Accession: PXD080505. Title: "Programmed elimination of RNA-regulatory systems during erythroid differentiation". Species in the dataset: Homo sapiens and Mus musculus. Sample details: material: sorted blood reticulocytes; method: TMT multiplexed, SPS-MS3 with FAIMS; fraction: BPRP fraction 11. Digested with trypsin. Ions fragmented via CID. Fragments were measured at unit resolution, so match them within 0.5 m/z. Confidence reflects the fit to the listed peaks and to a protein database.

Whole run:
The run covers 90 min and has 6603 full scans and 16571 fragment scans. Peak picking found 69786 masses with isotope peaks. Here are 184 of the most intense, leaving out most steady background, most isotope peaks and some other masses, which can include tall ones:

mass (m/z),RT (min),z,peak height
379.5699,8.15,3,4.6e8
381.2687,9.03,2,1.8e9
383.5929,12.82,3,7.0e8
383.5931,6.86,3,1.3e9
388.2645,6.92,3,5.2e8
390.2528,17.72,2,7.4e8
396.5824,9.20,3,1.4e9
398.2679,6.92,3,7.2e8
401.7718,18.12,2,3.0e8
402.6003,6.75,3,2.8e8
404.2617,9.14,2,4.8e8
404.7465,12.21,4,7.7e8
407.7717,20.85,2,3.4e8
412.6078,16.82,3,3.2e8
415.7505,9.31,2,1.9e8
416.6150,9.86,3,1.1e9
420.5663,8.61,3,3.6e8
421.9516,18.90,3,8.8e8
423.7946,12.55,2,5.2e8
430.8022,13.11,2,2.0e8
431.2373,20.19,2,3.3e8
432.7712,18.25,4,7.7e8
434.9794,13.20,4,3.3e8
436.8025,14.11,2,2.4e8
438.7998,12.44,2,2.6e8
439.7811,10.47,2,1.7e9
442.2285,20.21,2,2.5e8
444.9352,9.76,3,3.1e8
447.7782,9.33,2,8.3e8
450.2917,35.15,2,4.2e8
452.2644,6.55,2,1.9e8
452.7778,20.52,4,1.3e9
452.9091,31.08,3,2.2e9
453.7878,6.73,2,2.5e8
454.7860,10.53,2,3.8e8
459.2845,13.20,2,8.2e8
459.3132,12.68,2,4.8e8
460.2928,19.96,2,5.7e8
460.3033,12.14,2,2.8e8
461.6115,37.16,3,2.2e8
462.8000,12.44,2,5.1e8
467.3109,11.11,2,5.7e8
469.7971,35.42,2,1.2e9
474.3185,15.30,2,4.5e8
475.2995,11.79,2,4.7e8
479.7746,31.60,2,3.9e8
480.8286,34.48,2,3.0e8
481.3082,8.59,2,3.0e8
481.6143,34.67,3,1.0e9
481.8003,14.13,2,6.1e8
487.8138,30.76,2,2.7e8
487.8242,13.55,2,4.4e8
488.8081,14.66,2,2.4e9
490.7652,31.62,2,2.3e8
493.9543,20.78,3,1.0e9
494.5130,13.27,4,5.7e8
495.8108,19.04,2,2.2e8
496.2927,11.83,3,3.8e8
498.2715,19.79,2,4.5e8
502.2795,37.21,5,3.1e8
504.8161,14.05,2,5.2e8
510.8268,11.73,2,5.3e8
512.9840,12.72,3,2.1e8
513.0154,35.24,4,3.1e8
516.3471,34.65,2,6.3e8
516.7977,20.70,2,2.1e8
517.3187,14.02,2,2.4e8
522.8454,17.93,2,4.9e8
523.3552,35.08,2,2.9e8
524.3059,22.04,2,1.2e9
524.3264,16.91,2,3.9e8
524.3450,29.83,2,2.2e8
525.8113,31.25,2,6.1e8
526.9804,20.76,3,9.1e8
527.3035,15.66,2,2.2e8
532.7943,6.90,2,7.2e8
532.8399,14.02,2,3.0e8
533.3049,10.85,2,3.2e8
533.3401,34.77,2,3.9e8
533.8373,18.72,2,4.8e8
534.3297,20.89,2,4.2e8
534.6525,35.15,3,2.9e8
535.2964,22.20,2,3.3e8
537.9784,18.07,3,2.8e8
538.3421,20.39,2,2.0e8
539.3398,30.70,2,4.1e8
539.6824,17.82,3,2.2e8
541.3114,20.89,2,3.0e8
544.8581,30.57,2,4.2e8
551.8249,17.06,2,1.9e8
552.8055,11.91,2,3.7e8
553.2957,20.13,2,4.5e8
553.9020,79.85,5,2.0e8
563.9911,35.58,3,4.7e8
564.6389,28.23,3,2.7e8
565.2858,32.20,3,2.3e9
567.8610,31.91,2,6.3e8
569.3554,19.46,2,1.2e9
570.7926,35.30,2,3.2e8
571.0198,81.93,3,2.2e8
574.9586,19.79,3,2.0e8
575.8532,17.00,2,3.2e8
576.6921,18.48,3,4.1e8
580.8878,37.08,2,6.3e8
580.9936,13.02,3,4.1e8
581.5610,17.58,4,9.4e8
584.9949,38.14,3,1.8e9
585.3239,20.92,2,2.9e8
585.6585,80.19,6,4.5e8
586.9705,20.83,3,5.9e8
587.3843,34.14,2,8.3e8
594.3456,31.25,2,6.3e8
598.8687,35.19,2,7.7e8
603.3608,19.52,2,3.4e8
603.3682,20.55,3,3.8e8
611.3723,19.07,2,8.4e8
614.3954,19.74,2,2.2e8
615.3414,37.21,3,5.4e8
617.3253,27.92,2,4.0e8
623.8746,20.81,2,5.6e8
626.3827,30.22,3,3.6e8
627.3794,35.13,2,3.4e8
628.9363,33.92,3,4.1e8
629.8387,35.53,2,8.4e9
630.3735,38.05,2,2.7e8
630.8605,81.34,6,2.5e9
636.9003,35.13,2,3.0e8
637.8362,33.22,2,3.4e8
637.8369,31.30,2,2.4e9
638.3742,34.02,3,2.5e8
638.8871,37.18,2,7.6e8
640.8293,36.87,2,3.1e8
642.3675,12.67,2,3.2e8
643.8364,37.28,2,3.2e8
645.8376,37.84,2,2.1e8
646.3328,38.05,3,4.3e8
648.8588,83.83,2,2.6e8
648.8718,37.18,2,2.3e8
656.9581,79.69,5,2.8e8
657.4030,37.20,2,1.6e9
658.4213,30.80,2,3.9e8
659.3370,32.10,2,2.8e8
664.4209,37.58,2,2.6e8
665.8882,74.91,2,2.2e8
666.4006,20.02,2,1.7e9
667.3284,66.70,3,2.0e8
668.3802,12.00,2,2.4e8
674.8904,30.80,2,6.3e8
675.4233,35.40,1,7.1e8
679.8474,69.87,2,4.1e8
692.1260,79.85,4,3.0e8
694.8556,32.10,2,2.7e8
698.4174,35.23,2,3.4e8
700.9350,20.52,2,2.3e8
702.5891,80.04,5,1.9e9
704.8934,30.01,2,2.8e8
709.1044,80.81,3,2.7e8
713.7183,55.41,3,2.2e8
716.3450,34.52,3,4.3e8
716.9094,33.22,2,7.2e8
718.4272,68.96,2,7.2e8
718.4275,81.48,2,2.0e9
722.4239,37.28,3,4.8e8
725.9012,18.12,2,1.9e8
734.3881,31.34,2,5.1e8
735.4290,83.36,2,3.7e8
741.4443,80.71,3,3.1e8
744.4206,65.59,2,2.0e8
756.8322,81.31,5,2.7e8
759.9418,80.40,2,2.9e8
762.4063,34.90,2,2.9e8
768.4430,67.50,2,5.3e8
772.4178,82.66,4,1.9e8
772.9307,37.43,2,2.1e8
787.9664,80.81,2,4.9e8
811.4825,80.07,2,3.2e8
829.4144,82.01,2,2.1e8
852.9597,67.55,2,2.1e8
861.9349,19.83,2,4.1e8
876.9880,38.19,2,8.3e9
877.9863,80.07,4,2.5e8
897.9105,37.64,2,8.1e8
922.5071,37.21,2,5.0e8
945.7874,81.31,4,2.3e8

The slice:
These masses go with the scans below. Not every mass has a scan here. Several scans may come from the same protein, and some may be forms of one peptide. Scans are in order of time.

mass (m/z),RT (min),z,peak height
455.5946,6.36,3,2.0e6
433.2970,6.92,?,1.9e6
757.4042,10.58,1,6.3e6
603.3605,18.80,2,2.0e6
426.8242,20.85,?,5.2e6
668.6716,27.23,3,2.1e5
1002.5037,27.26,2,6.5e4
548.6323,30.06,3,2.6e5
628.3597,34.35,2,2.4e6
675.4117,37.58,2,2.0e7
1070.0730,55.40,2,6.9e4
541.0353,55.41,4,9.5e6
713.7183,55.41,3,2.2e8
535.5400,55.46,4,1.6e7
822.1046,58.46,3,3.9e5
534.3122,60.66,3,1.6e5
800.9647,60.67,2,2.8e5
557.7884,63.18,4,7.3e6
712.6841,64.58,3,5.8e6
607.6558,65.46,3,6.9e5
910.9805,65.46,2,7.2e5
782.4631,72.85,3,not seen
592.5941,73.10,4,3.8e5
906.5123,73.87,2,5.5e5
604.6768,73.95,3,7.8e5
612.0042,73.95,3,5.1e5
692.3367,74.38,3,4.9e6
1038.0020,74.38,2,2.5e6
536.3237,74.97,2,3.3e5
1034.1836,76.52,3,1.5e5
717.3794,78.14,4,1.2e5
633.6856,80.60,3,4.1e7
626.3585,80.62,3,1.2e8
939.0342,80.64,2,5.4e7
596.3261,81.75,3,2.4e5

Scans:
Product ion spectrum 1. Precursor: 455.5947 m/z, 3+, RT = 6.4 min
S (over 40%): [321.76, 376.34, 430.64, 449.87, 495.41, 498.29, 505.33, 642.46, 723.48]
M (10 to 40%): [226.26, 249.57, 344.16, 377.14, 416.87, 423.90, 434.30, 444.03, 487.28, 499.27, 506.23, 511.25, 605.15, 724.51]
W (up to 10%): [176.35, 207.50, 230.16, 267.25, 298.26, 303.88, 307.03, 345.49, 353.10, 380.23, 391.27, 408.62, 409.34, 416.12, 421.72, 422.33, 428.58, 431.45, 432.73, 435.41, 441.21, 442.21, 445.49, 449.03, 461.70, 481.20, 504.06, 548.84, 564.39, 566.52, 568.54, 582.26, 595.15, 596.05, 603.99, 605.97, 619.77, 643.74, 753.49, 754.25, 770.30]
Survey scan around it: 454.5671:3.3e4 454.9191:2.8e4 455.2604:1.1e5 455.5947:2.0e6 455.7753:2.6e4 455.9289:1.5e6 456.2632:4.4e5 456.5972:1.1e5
Proposed peptides:
1) [+229.1629]-NPGPQHEK[+229.1629] 99%
Protein: E3 ubiquitin-protein ligase MARCHF3 (Marchf3, Q8BRX9)
Peak labels:
precursor-H2O³⁺	449.87
y(2)	505.33
y(3)²⁺	321.76
b(3)	498.29
b(5)	723.48
b(7)²⁺	495.41
y(3)	642.46
y(1)	376.34
b(6)²⁺	430.64
y(7)²⁺	511.25
b(1)	344.16
b(5) iso1	724.51
y(5)²⁺	434.30
y(2) iso1	506.23
b(3) iso1	499.27
b(3)-NH3	481.20
b(2)	441.21
b(4)²⁺	298.26

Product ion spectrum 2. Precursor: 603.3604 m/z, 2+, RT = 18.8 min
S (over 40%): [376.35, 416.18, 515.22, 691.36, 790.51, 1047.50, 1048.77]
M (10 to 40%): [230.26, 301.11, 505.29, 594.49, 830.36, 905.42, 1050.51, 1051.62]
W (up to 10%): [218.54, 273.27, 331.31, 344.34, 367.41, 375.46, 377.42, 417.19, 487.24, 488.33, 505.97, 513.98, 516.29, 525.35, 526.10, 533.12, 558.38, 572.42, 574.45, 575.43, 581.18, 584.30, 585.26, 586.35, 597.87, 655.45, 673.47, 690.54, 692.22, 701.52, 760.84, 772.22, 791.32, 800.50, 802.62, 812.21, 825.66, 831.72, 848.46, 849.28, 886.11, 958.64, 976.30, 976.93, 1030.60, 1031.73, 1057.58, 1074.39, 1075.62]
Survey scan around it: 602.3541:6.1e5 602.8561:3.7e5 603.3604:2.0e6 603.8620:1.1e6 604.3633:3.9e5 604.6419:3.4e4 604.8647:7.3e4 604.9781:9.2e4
Proposed peptides:
1) [+229.1629]-ADVSVEK[+229.1629] 95%
Protein: Calmodulin-regulated spectrin-associated protein 2 (Camsap2, Q8C1B1)
Peak labels:
b(2)	416.18
y(5)	790.51
y(4)	691.36
b(3)	515.22
y(1)	376.35
precursor-H2O²⁺	594.49
b(6)	830.36
y(6)	905.42
y(2)	505.29
b(1)	301.11
b(5)	701.52
b(2) iso1	417.19
y(5) iso1	791.32
a(1)	273.27
b(4)-H2O	584.30
y(4) iso1	692.22
b(3) iso1	516.29
y(1) iso1	377.42

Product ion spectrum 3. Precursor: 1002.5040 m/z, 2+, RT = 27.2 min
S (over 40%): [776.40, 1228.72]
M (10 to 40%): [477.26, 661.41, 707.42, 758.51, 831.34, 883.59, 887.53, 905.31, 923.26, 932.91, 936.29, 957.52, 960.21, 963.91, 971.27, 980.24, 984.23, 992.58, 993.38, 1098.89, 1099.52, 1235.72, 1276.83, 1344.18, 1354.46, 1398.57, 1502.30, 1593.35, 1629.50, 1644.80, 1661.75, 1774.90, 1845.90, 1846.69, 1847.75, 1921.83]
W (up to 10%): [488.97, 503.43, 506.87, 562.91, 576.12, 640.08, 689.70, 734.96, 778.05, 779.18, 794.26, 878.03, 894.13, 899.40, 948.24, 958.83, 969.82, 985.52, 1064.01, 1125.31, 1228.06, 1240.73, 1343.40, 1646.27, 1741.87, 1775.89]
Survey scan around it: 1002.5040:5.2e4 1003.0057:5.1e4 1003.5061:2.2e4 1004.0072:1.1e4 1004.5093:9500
Proposed peptides:
1) [+229.1629]-LC[+57.0215]GTDEYGTATETK[+229.1629] 99%
Protein: Methionine--tRNA ligase, cytoplasmic (Mars1, Q68FL6)
Peak labels:
b(5)	776.40
y(9)	1228.72
y(13)	1661.75
y(2)	477.26
b(6)-H2O	887.53
b(6)	905.31
y(4)	707.42
b(4)	661.41
y(8)	1099.52
precursor-H2O²⁺	993.38
b(11)	1398.57
y(13)-NH3	1644.80
y(13)²⁺	831.34
b(2)	503.43

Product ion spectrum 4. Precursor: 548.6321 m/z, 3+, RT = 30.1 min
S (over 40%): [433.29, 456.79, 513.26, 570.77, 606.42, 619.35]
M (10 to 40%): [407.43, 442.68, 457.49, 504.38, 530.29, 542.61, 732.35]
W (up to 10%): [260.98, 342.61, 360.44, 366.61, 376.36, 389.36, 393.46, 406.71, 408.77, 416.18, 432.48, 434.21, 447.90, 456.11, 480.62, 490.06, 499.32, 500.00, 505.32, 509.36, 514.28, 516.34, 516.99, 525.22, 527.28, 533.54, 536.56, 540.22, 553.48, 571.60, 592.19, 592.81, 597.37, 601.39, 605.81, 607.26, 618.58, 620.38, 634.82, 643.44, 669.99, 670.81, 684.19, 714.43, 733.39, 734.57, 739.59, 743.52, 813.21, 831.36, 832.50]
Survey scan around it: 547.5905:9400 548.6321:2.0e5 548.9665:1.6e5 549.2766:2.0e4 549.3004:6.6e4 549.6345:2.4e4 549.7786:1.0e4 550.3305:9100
Proposed peptides:
1) [+229.1629]-AN[+0.9840]HMEVLDAGK[+229.1629] 95%
Protein: Purine nucleoside phosphorylase (Pnp, P23492)
Peak labels:
b(6)²⁺	456.79
b(8)²⁺	570.77
b(9)²⁺	606.42
y(2)	433.29
y(4)	619.35
b(7)²⁺	513.26
b(5)²⁺	407.43
y(3)	504.38
y(5)	732.35
y(10)-H2O³⁺	442.68
precursor-H2O³⁺	542.61
b(10)²⁺	634.82
y(1)	376.36
y(2) iso1	434.21
y(4) iso1	620.38
y(6)	831.36
y(5) iso1	733.39
y(3) iso1	505.32
y(6) iso1	832.50
b(4)	684.19
y(4)-H2O	601.39

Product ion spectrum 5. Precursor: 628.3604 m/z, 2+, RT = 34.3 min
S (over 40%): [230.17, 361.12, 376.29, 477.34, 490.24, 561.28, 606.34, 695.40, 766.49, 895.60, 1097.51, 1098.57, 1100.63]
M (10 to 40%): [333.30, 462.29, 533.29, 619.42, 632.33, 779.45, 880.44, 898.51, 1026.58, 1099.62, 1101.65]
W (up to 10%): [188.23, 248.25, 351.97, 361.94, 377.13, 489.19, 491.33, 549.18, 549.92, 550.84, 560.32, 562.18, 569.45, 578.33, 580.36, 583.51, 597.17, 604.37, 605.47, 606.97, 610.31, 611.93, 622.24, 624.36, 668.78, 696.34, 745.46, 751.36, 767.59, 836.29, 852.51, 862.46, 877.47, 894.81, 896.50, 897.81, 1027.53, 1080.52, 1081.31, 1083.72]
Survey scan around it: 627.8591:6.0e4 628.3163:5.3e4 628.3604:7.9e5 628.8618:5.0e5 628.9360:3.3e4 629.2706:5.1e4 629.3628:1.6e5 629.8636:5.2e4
Proposed peptides:
1) [+229.1629]-MEAAFTK[+229.1629] 99%
Protein: Calmodulin-regulated spectrin-associated protein 2 (Camsap2, Q8C1B1)
Peak labels:
b(2)	490.24
y(5)	766.49
b(3)	561.28
y(4)	695.40
y(6)	895.60
y(2)	477.34
y(1)	376.29
b(1)	361.12
b(5)	779.45
precursor-H2O²⁺	619.42
a(1)	333.30
a(3)	533.29
b(6)	880.44
b(4)	632.33
a(2)	462.29
a(4)	604.37
y(6)-H2O	877.47
y(5) iso1	767.59
y(3)	624.36
y(1) iso1	377.13
b(2) iso1	491.33
b(3) iso1	562.18
y(6) iso1	896.50
y(4) iso1	696.34
b(6)-H2O	862.46
b(1) iso1	361.94
a(6)	852.51

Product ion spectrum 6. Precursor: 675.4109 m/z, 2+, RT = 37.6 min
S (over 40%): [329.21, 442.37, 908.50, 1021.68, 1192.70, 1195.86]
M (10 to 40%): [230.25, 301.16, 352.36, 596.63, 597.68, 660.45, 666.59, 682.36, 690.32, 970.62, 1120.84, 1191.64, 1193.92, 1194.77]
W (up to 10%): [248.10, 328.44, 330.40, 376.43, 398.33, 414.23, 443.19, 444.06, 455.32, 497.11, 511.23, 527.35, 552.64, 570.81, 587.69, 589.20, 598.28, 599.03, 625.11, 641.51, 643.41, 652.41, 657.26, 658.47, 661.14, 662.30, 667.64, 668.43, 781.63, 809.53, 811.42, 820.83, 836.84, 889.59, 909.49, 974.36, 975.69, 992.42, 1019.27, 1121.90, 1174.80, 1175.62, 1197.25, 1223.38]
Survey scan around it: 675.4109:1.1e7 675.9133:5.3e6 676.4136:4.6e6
Proposed peptides: unassigned

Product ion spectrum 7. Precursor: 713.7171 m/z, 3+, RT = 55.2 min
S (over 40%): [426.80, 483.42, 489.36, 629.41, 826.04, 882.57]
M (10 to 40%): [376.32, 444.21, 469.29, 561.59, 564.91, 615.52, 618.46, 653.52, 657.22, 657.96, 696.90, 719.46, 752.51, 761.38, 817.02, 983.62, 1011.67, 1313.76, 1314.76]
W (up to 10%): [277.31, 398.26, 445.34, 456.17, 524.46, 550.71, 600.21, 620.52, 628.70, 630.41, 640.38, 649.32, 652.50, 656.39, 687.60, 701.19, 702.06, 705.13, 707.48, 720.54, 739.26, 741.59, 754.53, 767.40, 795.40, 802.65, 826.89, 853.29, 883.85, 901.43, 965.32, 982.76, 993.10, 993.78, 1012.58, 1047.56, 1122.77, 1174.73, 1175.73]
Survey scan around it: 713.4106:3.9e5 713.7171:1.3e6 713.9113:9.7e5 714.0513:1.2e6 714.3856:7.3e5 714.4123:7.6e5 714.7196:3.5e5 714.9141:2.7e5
Proposed peptides:
1) [+229.1629]-ELGEHGLYEYTELK[+229.1629] 99%
Protein: Aldehyde dehydrogenase 1A1 (Aldh1a1, P24549) (or a close relative)
Peak labels:
b(9)²⁺	629.41
y(5)	882.57
b(12)²⁺	826.04
y(2)	489.36
b(7)²⁺	483.42
b(6)²⁺	426.80
b(8)²⁺	564.91
b(12)-H2O²⁺	817.02
b(11)-H2O²⁺	752.51
y(1)	376.32
y(3)	618.46
y(6)	1011.67
y(4)	719.46
b(11)²⁺	761.38
b(5)²⁺	398.26
y(7)	1174.73
b(5)	795.40
y(4) iso1	720.54
y(7) iso1	1175.73
y(6) iso1	1012.58
b(4)-H2O	640.38
y(10)²⁺	741.59

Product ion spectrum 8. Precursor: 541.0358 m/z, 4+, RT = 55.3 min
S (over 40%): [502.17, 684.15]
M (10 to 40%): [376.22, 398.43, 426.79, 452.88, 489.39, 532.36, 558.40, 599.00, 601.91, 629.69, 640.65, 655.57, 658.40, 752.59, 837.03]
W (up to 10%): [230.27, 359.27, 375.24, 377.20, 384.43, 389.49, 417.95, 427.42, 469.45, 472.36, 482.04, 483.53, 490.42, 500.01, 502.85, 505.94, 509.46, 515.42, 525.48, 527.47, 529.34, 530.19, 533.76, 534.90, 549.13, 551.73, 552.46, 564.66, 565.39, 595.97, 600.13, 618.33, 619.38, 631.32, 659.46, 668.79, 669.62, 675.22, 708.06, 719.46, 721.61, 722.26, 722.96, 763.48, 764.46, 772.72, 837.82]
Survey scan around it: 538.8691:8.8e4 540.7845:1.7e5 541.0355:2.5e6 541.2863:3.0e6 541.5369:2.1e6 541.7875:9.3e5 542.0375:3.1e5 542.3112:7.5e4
Proposed peptides: no confident match

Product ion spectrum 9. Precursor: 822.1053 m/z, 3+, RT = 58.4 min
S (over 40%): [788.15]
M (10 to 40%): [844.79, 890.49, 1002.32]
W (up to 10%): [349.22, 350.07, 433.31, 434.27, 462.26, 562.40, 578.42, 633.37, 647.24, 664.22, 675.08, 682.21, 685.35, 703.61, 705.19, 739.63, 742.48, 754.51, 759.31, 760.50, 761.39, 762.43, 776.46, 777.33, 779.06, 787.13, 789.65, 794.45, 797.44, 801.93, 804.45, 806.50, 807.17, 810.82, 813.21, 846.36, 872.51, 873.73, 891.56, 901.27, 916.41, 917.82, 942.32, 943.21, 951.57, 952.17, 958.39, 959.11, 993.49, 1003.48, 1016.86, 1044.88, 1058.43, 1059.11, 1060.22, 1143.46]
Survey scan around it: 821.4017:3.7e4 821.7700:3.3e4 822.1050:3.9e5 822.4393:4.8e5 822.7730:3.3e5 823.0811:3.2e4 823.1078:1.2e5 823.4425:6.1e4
Proposed peptides:
1) NAYLSDLLPDK[+229.1629]DQEAEGK[+229.1629] 99%
Protein: DNA helicase B (Helb, Q6NVF4)
Peak labels:
y(10)²⁺ or b(12)²⁺	788.15
y(11)²⁺	844.79
y(14)²⁺	1002.32
y(6) or b(8)	890.49
y(12)²⁺	901.27
y(16)³⁺ or b(7)-NH3	760.50
y(4)	633.37
b(7)	777.33
b(14)²⁺	916.41
b(3)	349.22
y(3)	562.40
y(2)	433.31
b(7)-H2O	759.31
y(13)²⁺	958.39

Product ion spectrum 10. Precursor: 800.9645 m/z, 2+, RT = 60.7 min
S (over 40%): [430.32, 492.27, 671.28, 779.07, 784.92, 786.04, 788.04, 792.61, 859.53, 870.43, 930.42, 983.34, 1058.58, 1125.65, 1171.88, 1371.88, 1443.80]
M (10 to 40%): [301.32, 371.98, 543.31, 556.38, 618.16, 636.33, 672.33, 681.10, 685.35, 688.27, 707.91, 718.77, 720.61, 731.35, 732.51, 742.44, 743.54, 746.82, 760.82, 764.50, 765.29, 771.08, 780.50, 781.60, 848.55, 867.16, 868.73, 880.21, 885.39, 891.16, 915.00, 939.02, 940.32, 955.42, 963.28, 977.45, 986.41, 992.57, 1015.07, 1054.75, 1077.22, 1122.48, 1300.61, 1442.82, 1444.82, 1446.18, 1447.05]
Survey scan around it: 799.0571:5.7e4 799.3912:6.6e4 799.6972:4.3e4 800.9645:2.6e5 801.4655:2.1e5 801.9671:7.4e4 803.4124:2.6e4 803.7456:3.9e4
Proposed peptides:
1) [+229.1629]-AELQAQLAALSTR 99%
Protein: Golgin subfamily A member 3 (Golga3, P55937)
Peak labels:
b(2)	430.32
y(10)	1058.58
b(4)	671.28
y(11)	1171.88
y(9)	930.42
b(6)	870.43
y(8)	859.53
b(9)	1125.65
b(5)	742.44
b(8)	1054.75
y(6)	618.16
b(1)	301.32
y(7)	731.35
b(3)	543.31
b(4) iso1	672.33
y(12)	1300.61

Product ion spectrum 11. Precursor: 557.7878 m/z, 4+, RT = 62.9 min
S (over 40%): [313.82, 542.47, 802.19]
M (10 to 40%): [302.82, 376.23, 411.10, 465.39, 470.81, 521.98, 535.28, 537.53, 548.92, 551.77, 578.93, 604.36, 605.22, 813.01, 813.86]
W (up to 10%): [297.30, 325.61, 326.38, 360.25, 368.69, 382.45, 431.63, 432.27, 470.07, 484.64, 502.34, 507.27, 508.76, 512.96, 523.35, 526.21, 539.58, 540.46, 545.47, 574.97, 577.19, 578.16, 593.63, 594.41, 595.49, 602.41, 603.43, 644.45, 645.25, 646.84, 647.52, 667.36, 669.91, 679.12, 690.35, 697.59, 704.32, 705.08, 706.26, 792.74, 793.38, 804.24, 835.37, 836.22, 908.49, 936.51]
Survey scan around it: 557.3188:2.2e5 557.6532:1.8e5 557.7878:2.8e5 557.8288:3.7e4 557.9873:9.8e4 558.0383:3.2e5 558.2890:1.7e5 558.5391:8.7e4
Proposed peptides:
1) [+229.1629]-EAFEETHLTSLDPMK[+229.1629] with a sodium ion in place of a proton (+21.982 Da) (unlocalised) 90%
Protein: Pyridoxine-5'-phosphate oxidase (Pnpo, Q91XF0)
Peak labels:
b(12)²⁺	813.01
y(3)	604.36
y(7)²⁺	521.98
y(10)³⁺	465.39
y(3) iso1	605.22
y(3)²⁺	302.82
y(1)	376.23
b(7)²⁺	537.53
y(2)	507.27
b(5)	835.37
b(6)	936.51
b(3)	577.19
b(5) iso1	836.22
b(4)	706.26

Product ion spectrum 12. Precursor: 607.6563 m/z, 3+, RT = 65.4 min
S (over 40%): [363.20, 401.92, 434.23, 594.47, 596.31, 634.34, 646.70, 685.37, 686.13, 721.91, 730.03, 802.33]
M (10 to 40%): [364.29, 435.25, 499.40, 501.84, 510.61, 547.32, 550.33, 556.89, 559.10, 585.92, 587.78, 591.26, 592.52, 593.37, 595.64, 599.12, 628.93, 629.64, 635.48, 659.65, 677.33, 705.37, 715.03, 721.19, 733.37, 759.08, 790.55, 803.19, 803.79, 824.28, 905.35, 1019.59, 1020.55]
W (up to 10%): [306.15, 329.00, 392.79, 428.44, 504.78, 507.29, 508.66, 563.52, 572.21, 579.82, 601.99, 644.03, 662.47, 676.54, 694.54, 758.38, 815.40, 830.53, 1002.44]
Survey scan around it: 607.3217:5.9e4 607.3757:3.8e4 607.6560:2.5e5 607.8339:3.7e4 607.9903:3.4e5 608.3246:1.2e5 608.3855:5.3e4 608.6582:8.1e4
Proposed peptides:
1) [+229.1629]-VVAFSGDNPASLAGMR 99%
Protein: Xylulose kinase (Xylb, Q3TNA1)
Peak labels:
y(3)	363.20
y(8)²⁺	401.92
b(12)-H2O²⁺	685.37
b(13)²⁺	730.03
b(10)²⁺	594.47
y(8)	802.33
y(4)	434.23
y(6)	634.34
y(5)	547.32
b(8)	1019.59
y(8) iso1	803.19
b(9)²⁺	559.10
y(6) iso1	635.48
b(5)	733.37
b(3)	499.40
y(7)	705.37
y(3) iso1	364.29
b(6)	790.55
b(2)	428.44
y(2)	306.15
b(14)²⁺	758.38
b(12)²⁺	694.54
y(10)-H2O²⁺	507.29
precursor-H2O³⁺	601.99

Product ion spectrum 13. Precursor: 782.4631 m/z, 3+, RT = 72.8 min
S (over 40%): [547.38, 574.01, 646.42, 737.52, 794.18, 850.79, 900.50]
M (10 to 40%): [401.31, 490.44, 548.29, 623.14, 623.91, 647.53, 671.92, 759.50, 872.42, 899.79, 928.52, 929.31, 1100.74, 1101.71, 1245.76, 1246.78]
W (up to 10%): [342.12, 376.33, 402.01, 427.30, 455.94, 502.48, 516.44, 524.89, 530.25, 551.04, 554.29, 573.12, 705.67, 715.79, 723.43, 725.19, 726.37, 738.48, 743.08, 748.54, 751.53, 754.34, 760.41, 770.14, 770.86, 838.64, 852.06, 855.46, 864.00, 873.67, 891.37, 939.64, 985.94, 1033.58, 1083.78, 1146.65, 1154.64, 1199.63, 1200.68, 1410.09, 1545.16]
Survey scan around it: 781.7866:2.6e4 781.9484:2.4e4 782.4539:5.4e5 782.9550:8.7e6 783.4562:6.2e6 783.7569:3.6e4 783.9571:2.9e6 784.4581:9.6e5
Proposed peptides:
1) [+229.1629]-VK[+229.1629]DTEDVPMILVGNK[+229.1629] 99%
Protein: Ras-related protein Rap-1A (Rap1a, P62835)
Peak labels:
b(11)²⁺	850.79
b(6)²⁺	574.01
y(3)	547.38
b(10)²⁺	794.18
b(9)²⁺	737.52
y(4)	646.42
b(12)²⁺	900.50
b(7)²⁺	623.14
y(5)	759.50
b(3)²⁺	401.31
b(7)	1245.76
b(13)²⁺	928.52
b(7) iso1	1246.78
y(3) iso1	548.29
y(8)	1100.74
y(2)	490.44
y(4) iso1	647.53
b(8)²⁺	671.92
y(6)	872.42
b(14)²⁺	985.94
y(8)²⁺	551.04
y(9)	1199.63
y(5) iso1	760.41
y(3)-NH3	530.25
b(5)²⁺	516.44
b(6)	1146.65
y(1)	376.33
y(7)²⁺	502.48

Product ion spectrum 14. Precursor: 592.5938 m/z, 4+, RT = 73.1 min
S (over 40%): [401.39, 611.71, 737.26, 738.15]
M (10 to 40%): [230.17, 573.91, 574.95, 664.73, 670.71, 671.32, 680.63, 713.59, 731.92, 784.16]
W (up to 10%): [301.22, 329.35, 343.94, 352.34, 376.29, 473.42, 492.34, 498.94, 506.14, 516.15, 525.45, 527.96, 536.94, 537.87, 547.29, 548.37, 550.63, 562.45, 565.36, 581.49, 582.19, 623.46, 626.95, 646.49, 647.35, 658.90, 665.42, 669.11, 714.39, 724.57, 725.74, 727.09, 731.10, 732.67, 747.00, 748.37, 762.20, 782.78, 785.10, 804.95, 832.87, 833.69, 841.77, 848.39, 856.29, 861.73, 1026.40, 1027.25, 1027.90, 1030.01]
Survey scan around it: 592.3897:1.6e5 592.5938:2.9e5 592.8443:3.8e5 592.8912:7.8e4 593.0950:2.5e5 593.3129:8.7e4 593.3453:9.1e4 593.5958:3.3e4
Proposed peptides: no peptide assigned

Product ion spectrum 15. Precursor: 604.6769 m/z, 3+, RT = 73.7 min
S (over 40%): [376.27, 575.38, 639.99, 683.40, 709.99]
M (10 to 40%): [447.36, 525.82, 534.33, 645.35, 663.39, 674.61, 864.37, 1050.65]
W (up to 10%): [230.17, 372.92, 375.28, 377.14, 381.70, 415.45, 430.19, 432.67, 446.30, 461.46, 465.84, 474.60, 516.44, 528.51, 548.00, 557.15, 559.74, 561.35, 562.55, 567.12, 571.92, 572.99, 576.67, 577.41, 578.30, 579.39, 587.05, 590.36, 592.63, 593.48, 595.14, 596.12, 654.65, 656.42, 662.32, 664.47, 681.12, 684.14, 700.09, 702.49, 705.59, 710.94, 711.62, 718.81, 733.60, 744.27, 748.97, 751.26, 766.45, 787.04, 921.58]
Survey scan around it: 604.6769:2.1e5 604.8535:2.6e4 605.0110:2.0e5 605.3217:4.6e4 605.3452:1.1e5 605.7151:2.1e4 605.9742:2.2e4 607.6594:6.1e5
Proposed peptides:
1) [+229.1629]-SLFSSIGEVESAK[+229.1629] 99%
Protein: ELAV-like protein 1 (Elavl1, P70372)
Peak labels:
b(12)-H2O²⁺	709.99
y(1)	376.27
b(10)²⁺	639.99
b(11)²⁺	683.40
y(2)	447.36
y(3)	534.33
y(4)	663.39
b(8)²⁺	525.82
b(11)-H2O²⁺	674.61
b(8)	1050.65
y(4)-H2O	645.35
b(6)	864.37
b(12)²⁺	718.81
y(1) iso1	377.14
b(3)	577.41
y(6)²⁺	446.30
b(7)	921.58

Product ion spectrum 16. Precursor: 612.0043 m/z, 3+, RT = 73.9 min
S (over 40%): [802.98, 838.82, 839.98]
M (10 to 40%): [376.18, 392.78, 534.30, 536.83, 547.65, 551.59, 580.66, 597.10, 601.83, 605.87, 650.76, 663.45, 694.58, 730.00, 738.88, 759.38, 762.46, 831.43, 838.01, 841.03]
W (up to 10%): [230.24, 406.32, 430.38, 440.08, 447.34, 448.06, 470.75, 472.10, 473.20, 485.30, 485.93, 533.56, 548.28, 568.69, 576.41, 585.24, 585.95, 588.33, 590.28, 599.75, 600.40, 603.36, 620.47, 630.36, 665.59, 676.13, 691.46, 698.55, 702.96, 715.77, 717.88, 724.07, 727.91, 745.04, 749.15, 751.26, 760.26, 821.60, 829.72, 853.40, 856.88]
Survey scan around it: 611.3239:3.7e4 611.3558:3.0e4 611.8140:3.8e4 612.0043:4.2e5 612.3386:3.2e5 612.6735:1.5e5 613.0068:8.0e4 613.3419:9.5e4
Against scan 15, this peptide measures about 21.98 Da heavier. The peaks in common include scan 15's y(1), y(2), y(3) and y(4). Moved by the same mass, divided by the ion's charge: that scan's b(8)²⁺ to 536.83, b(10)²⁺ to 650.76, b(12)²⁺ to 730.00.
Proposed peptides:
1) [+229.1629]-SLFSSIGEVESAK[+229.1629], carrying a sodium ion in place of a proton (+21.982 Da) at an undetermined site 90%
Protein: ELAV-like protein 1 (Elavl1, P70372)
Peak labels:
b(8)²⁺	536.83
y(5)	762.46
b(10)²⁺	650.76
y(3)	534.30
y(1)	376.18
y(12)²⁺	759.38
b(12)²⁺	730.00
y(4)	663.45
y(2)	447.34
b(5)	751.26
y(9)²⁺	585.95
y(7)²⁺	485.93
y(11)²⁺	702.96

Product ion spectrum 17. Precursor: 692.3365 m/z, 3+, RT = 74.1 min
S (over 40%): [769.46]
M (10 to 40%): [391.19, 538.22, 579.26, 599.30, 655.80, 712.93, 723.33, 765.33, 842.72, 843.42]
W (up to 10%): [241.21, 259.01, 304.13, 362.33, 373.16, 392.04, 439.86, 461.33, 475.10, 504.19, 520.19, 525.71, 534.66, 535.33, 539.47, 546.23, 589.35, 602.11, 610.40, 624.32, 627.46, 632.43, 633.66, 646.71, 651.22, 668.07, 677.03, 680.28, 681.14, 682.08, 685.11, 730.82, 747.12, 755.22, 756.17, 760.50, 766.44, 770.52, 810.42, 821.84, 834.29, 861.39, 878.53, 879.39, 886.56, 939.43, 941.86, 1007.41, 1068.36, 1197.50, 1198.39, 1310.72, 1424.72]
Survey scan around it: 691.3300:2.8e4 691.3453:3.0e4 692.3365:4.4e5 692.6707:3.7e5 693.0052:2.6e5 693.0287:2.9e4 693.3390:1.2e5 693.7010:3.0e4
Proposed peptides:
1) [+229.1629]-GC[+57.0215]YLSEEELNIFSER 99%
Protein: Guanine deaminase (Gda, Q9R111)
Peak labels:
b(11)²⁺	769.46
y(4)	538.22
b(8)²⁺	599.30
y(3)	391.19
b(9)²⁺	655.80
b(12)²⁺	842.72
y(6)	765.33
b(4)	723.33
b(10)²⁺	712.93
b(6)	939.43
b(7)²⁺	534.66
y(7)	878.53
y(5)	651.22
b(11)-H2O²⁺	760.50
b(5)	810.42
y(7)-NH3	861.39
y(4)-H2O	520.19
b(8)	1197.50
b(10)	1424.72
b(7)	1068.36
y(11)²⁺	677.03
y(2)	304.13
b(3)	610.40
y(3) iso1	392.04
y(3)-H2O	373.16
y(10)-H2O²⁺	624.32
b(7)-H2O²⁺	525.71
y(7) iso1	879.39
b(8) iso1	1198.39
y(6) iso1	766.44

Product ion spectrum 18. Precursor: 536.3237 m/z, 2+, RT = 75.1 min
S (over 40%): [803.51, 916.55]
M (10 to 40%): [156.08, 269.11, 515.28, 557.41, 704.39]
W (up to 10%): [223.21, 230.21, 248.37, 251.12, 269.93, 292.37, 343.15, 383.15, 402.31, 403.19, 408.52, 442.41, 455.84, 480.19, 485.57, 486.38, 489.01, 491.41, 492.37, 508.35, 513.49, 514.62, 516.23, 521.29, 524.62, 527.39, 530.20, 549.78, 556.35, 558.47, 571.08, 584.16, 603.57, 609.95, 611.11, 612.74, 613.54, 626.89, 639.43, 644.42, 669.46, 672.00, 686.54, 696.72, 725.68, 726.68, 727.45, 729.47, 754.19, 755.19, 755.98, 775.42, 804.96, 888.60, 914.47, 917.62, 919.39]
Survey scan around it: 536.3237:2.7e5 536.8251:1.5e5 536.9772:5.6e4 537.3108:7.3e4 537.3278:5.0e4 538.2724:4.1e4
Proposed peptides:
1) [+229.1629]-LVDFVIH 99%
Protein: Actin-related protein 2/3 complex subunit 4 (Arpc4, P59999)
Peak labels:
b(6)	916.55
b(5)	803.51
b(3)	557.41
y(4)	515.28
y(2)	269.11
y(1)	156.08
b(4)	704.39
b(6) iso1	917.62
precursor-H2O²⁺	527.39
y(2)-H2O	251.12
y(4) iso1	516.23
b(3) iso1	558.47

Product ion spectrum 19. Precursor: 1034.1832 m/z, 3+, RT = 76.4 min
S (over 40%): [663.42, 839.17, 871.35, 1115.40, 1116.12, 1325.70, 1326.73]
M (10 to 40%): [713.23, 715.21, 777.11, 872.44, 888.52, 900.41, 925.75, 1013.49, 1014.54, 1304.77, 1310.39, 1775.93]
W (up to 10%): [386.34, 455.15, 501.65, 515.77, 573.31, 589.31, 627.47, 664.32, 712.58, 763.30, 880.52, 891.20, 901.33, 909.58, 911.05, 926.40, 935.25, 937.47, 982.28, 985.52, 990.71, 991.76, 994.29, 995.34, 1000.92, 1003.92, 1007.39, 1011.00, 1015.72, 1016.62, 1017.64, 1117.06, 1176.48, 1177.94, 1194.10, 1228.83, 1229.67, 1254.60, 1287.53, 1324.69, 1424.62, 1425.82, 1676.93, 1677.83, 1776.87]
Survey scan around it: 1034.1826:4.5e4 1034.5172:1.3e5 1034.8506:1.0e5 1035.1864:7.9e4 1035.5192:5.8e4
Proposed peptides:
1) [+229.1629]-NEELGQLYQDQEVPK[+229.1629]PEYWGGY 99%
Protein: Pyridoxine-5'-phosphate oxidase (Pnpo, Q91XF0)
Peak labels:
b(12)²⁺	839.17
y(9)	1325.70
y(9)²⁺	663.42
b(15)²⁺	1115.40
y(7)	871.35
y(9) iso1	1326.73
b(13)²⁺	888.52
b(13)	1775.93
b(7)	1013.49
b(18)²⁺	1310.39
y(7) iso1	872.44
b(6)	900.41
y(10)²⁺	713.23
b(4)	715.21
b(7) iso1	1014.54
b(9)	1304.77
b(17)²⁺ or y(8)	1228.83
b(13) iso1	1776.87
b(8)	1176.48
y(10)	1424.62
b(12) iso1	1677.83
b(12)	1676.93
b(2)-H2O	455.15
b(6) iso1	901.33
a(7)	985.52
y(10) iso1	1425.82

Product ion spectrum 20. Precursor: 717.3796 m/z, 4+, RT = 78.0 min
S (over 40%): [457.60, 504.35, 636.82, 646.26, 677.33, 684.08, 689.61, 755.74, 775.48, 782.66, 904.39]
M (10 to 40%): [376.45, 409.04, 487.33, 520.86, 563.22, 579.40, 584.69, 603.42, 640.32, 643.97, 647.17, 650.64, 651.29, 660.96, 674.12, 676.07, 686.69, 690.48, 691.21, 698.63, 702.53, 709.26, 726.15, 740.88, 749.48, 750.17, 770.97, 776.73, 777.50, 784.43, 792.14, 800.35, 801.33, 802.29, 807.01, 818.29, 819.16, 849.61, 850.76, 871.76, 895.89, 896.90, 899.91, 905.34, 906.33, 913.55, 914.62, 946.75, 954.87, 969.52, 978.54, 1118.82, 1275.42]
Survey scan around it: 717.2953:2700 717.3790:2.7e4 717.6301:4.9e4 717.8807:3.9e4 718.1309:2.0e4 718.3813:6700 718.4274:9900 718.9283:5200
Proposed peptides:
1) [+229.1629]-DMSLVHQQMAELEGHLQSVQK[+229.1629] 99%
Protein: Golgin subfamily A member 3 (Golga3, P55937)
Peak labels:
b(15)³⁺	646.26
b(5)	775.48
b(16)³⁺ or y(10)²⁺	684.08
b(18)³⁺	755.74
y(2)	504.35
y(4)	690.48
y(3)	603.42
b(3)	563.22
b(13)²⁺	871.76
b(7)²⁺	520.86
b(14)²⁺	899.91
y(6)-H2O	913.55
b(12)²⁺	807.01
y(2)-NH3	487.33
y(12)²⁺	784.43

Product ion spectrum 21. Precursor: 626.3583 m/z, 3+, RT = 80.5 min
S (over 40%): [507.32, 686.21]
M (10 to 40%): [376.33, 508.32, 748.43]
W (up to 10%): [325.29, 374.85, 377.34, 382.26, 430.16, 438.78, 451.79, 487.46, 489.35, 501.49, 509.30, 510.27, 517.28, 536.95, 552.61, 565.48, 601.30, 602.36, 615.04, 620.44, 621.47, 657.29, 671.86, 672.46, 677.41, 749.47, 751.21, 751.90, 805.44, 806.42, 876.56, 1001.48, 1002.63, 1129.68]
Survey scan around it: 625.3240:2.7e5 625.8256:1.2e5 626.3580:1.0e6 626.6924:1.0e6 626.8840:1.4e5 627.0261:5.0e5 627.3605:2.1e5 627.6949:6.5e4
Proposed peptides:
1) [+229.1629]-EEIFGPVQQIMK[+229.1629] 99%
Protein: Aldehyde dehydrogenase 1A1 (Aldh1a1, P24549) (or a close relative)
Peak labels:
b(10)²⁺	686.21
y(2)	507.32
y(1)	376.33
y(2) iso1	508.32
y(4) or b(4)	748.43
b(7)²⁺	501.49
y(3)	620.44
b(7)	1001.48
b(5)	805.44
b(3)	601.30
y(5)²⁺	438.78
b(7) iso1	1002.63
b(6)²⁺	451.79
b(5) iso1	806.42
y(1) iso1	377.34
y(3) iso1	621.47

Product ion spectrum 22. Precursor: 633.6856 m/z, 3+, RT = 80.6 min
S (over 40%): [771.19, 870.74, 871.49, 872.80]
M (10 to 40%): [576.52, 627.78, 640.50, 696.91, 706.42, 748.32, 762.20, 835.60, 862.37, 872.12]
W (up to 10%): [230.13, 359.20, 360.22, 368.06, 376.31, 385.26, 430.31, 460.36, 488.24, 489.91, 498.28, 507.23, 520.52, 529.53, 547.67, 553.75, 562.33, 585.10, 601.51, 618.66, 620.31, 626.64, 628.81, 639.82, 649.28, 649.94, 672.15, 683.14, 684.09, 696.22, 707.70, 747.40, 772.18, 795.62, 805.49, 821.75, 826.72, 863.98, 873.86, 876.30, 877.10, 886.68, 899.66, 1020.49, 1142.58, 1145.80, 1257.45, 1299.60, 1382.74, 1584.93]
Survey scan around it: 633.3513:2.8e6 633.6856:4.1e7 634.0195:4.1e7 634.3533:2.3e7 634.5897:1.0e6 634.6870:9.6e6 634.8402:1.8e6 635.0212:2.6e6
Proposed peptides: none found

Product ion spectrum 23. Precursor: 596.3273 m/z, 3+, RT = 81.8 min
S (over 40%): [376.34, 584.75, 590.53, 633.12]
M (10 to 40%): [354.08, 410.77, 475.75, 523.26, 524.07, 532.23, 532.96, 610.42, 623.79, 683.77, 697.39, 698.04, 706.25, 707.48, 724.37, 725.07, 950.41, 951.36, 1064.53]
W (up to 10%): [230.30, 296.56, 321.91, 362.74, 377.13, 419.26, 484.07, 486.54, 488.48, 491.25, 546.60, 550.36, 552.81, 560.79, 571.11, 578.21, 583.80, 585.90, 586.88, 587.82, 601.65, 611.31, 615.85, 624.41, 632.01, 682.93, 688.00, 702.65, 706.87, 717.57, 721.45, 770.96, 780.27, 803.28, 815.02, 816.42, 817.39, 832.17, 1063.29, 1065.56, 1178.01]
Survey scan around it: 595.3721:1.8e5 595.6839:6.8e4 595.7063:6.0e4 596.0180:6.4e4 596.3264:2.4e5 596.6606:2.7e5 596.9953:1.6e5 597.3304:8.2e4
Proposed peptides:
1) [+229.1629]-TEIDDFLNSFK[+229.1629] 99%
Protein: Vacuolar protein sorting-associated protein 37A (Vps37a, Q8CHS8)
Peak labels:
b(9)²⁺	633.12
y(1)	376.34
precursor-H2O³⁺	590.53
b(10)-H2O²⁺	697.39
y(2)	523.26
b(6)	950.41
b(7)²⁺	532.23
y(4)	724.37
b(9)-H2O²⁺	623.79
y(4)-NH3	707.48
b(10)²⁺ or y(4)-H2O	706.25
y(3)	610.42
b(6)²⁺	475.75
b(7)	1063.29
b(5)	803.28
y(3) iso1	611.31
y(4)²⁺	362.74
y(5)²⁺	419.26
y(7)²⁺	550.36

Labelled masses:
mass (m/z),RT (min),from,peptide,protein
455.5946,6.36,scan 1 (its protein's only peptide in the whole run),[+229.1629]-NPGPQHEK[+229.1629],Marchf3 (rests on one peptide)
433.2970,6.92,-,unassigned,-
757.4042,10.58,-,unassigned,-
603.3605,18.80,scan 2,[+229.1629]-ADVSVEK[+229.1629],Camsap2
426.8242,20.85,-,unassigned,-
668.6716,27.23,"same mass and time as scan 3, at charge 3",[+229.1629]-LC[+57.0215]GTDEYGTATETK[+229.1629],Mars1
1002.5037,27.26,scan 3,[+229.1629]-LC[+57.0215]GTDEYGTATETK[+229.1629],Mars1
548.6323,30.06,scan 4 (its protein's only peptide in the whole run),[+229.1629]-AN[+0.9840]HMEVLDAGK[+229.1629],Pnp (rests on one peptide)
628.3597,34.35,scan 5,[+229.1629]-MEAAFTK[+229.1629],Camsap2
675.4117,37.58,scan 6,unassigned,-
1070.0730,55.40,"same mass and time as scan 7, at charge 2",[+229.1629]-ELGEHGLYEYTELK[+229.1629],Aldh1a1 (or a close relative)
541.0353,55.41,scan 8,unassigned,-
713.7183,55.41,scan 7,[+229.1629]-ELGEHGLYEYTELK[+229.1629],Aldh1a1 (or a close relative)
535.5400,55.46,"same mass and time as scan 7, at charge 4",[+229.1629]-ELGEHGLYEYTELK[+229.1629],Aldh1a1 (or a close relative)
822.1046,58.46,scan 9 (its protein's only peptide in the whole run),NAYLSDLLPDK[+229.1629]DQEAEGK[+229.1629],Helb (rests on one peptide)
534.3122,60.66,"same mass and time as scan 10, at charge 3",[+229.1629]-AELQAQLAALSTR,Golga3
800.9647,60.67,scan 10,[+229.1629]-AELQAQLAALSTR,Golga3
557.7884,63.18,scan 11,"[+229.1629]-EAFEETHLTSLDPMK[+229.1629], carrying a sodium ion in place of a proton (+21.982 Da) at an undetermined site",Pnpo
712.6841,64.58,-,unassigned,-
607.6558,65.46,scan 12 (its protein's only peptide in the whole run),[+229.1629]-VVAFSGDNPASLAGMR,Xylb (rests on one peptide)
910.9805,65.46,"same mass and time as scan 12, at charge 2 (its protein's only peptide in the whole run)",[+229.1629]-VVAFSGDNPASLAGMR,Xylb (rests on one peptide)
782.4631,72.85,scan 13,[+229.1629]-VK[+229.1629]DTEDVPMILVGNK[+229.1629],Rap1a
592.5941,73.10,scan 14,unassigned,-
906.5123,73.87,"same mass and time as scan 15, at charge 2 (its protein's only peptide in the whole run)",[+229.1629]-SLFSSIGEVESAK[+229.1629],Elavl1 (rests on one peptide)
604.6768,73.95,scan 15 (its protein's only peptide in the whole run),[+229.1629]-SLFSSIGEVESAK[+229.1629],Elavl1 (rests on one peptide)
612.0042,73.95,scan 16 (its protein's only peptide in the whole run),[+229.1629]-SLFSSIGEVESAK[+229.1629] with a sodium ion in place of a proton (+21.982 Da); the site is not settled,Elavl1 (rests on one peptide)
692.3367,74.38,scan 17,[+229.1629]-GC[+57.0215]YLSEEELNIFSER,Gda
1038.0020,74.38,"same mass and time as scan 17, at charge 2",[+229.1629]-GC[+57.0215]YLSEEELNIFSER,Gda
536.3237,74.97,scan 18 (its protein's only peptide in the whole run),[+229.1629]-LVDFVIH,Arpc4 (rests on one peptide)
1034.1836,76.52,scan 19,[+229.1629]-NEELGQLYQDQEVPK[+229.1629]PEYWGGY,Pnpo
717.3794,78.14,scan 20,[+229.1629]-DMSLVHQQMAELEGHLQSVQK[+229.1629],Golga3
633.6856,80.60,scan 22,unassigned,-
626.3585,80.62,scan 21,[+229.1629]-EEIFGPVQQIMK[+229.1629],Aldh1a1 (or a close relative)
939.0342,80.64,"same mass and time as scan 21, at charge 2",[+229.1629]-EEIFGPVQQIMK[+229.1629],Aldh1a1 (or a close relative)
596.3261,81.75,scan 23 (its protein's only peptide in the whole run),[+229.1629]-TEIDDFLNSFK[+229.1629],Vps37a (rests on one peptide)

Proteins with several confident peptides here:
- Scans 2 and 5: 2 peptides of Calmodulin-regulated spectrin-associated protein 2 (Camsap2, Q8C1B1). These scans cover residues 756-762 and 1109-1115 of its 1461 residues.
- Scans 7 and 21: 2 peptides of Aldehyde dehydrogenase 1A1 (Aldh1a1, P24549). These scans cover residues 399-410 and 477-490 of its 501 residues. Each could also come from a close relative.
- Scans 10 and 20: 2 peptides of Golgin subfamily A member 3 (Golga3, P55937). These scans cover residues 432-444 and 903-923 of its 1487 residues.
- Scans 11 and 19: 2 peptides of Pyridoxine-5'-phosphate oxidase (Pnpo, Q91XF0). These scans cover residues 46-60 and 188-209 of its 261 residues.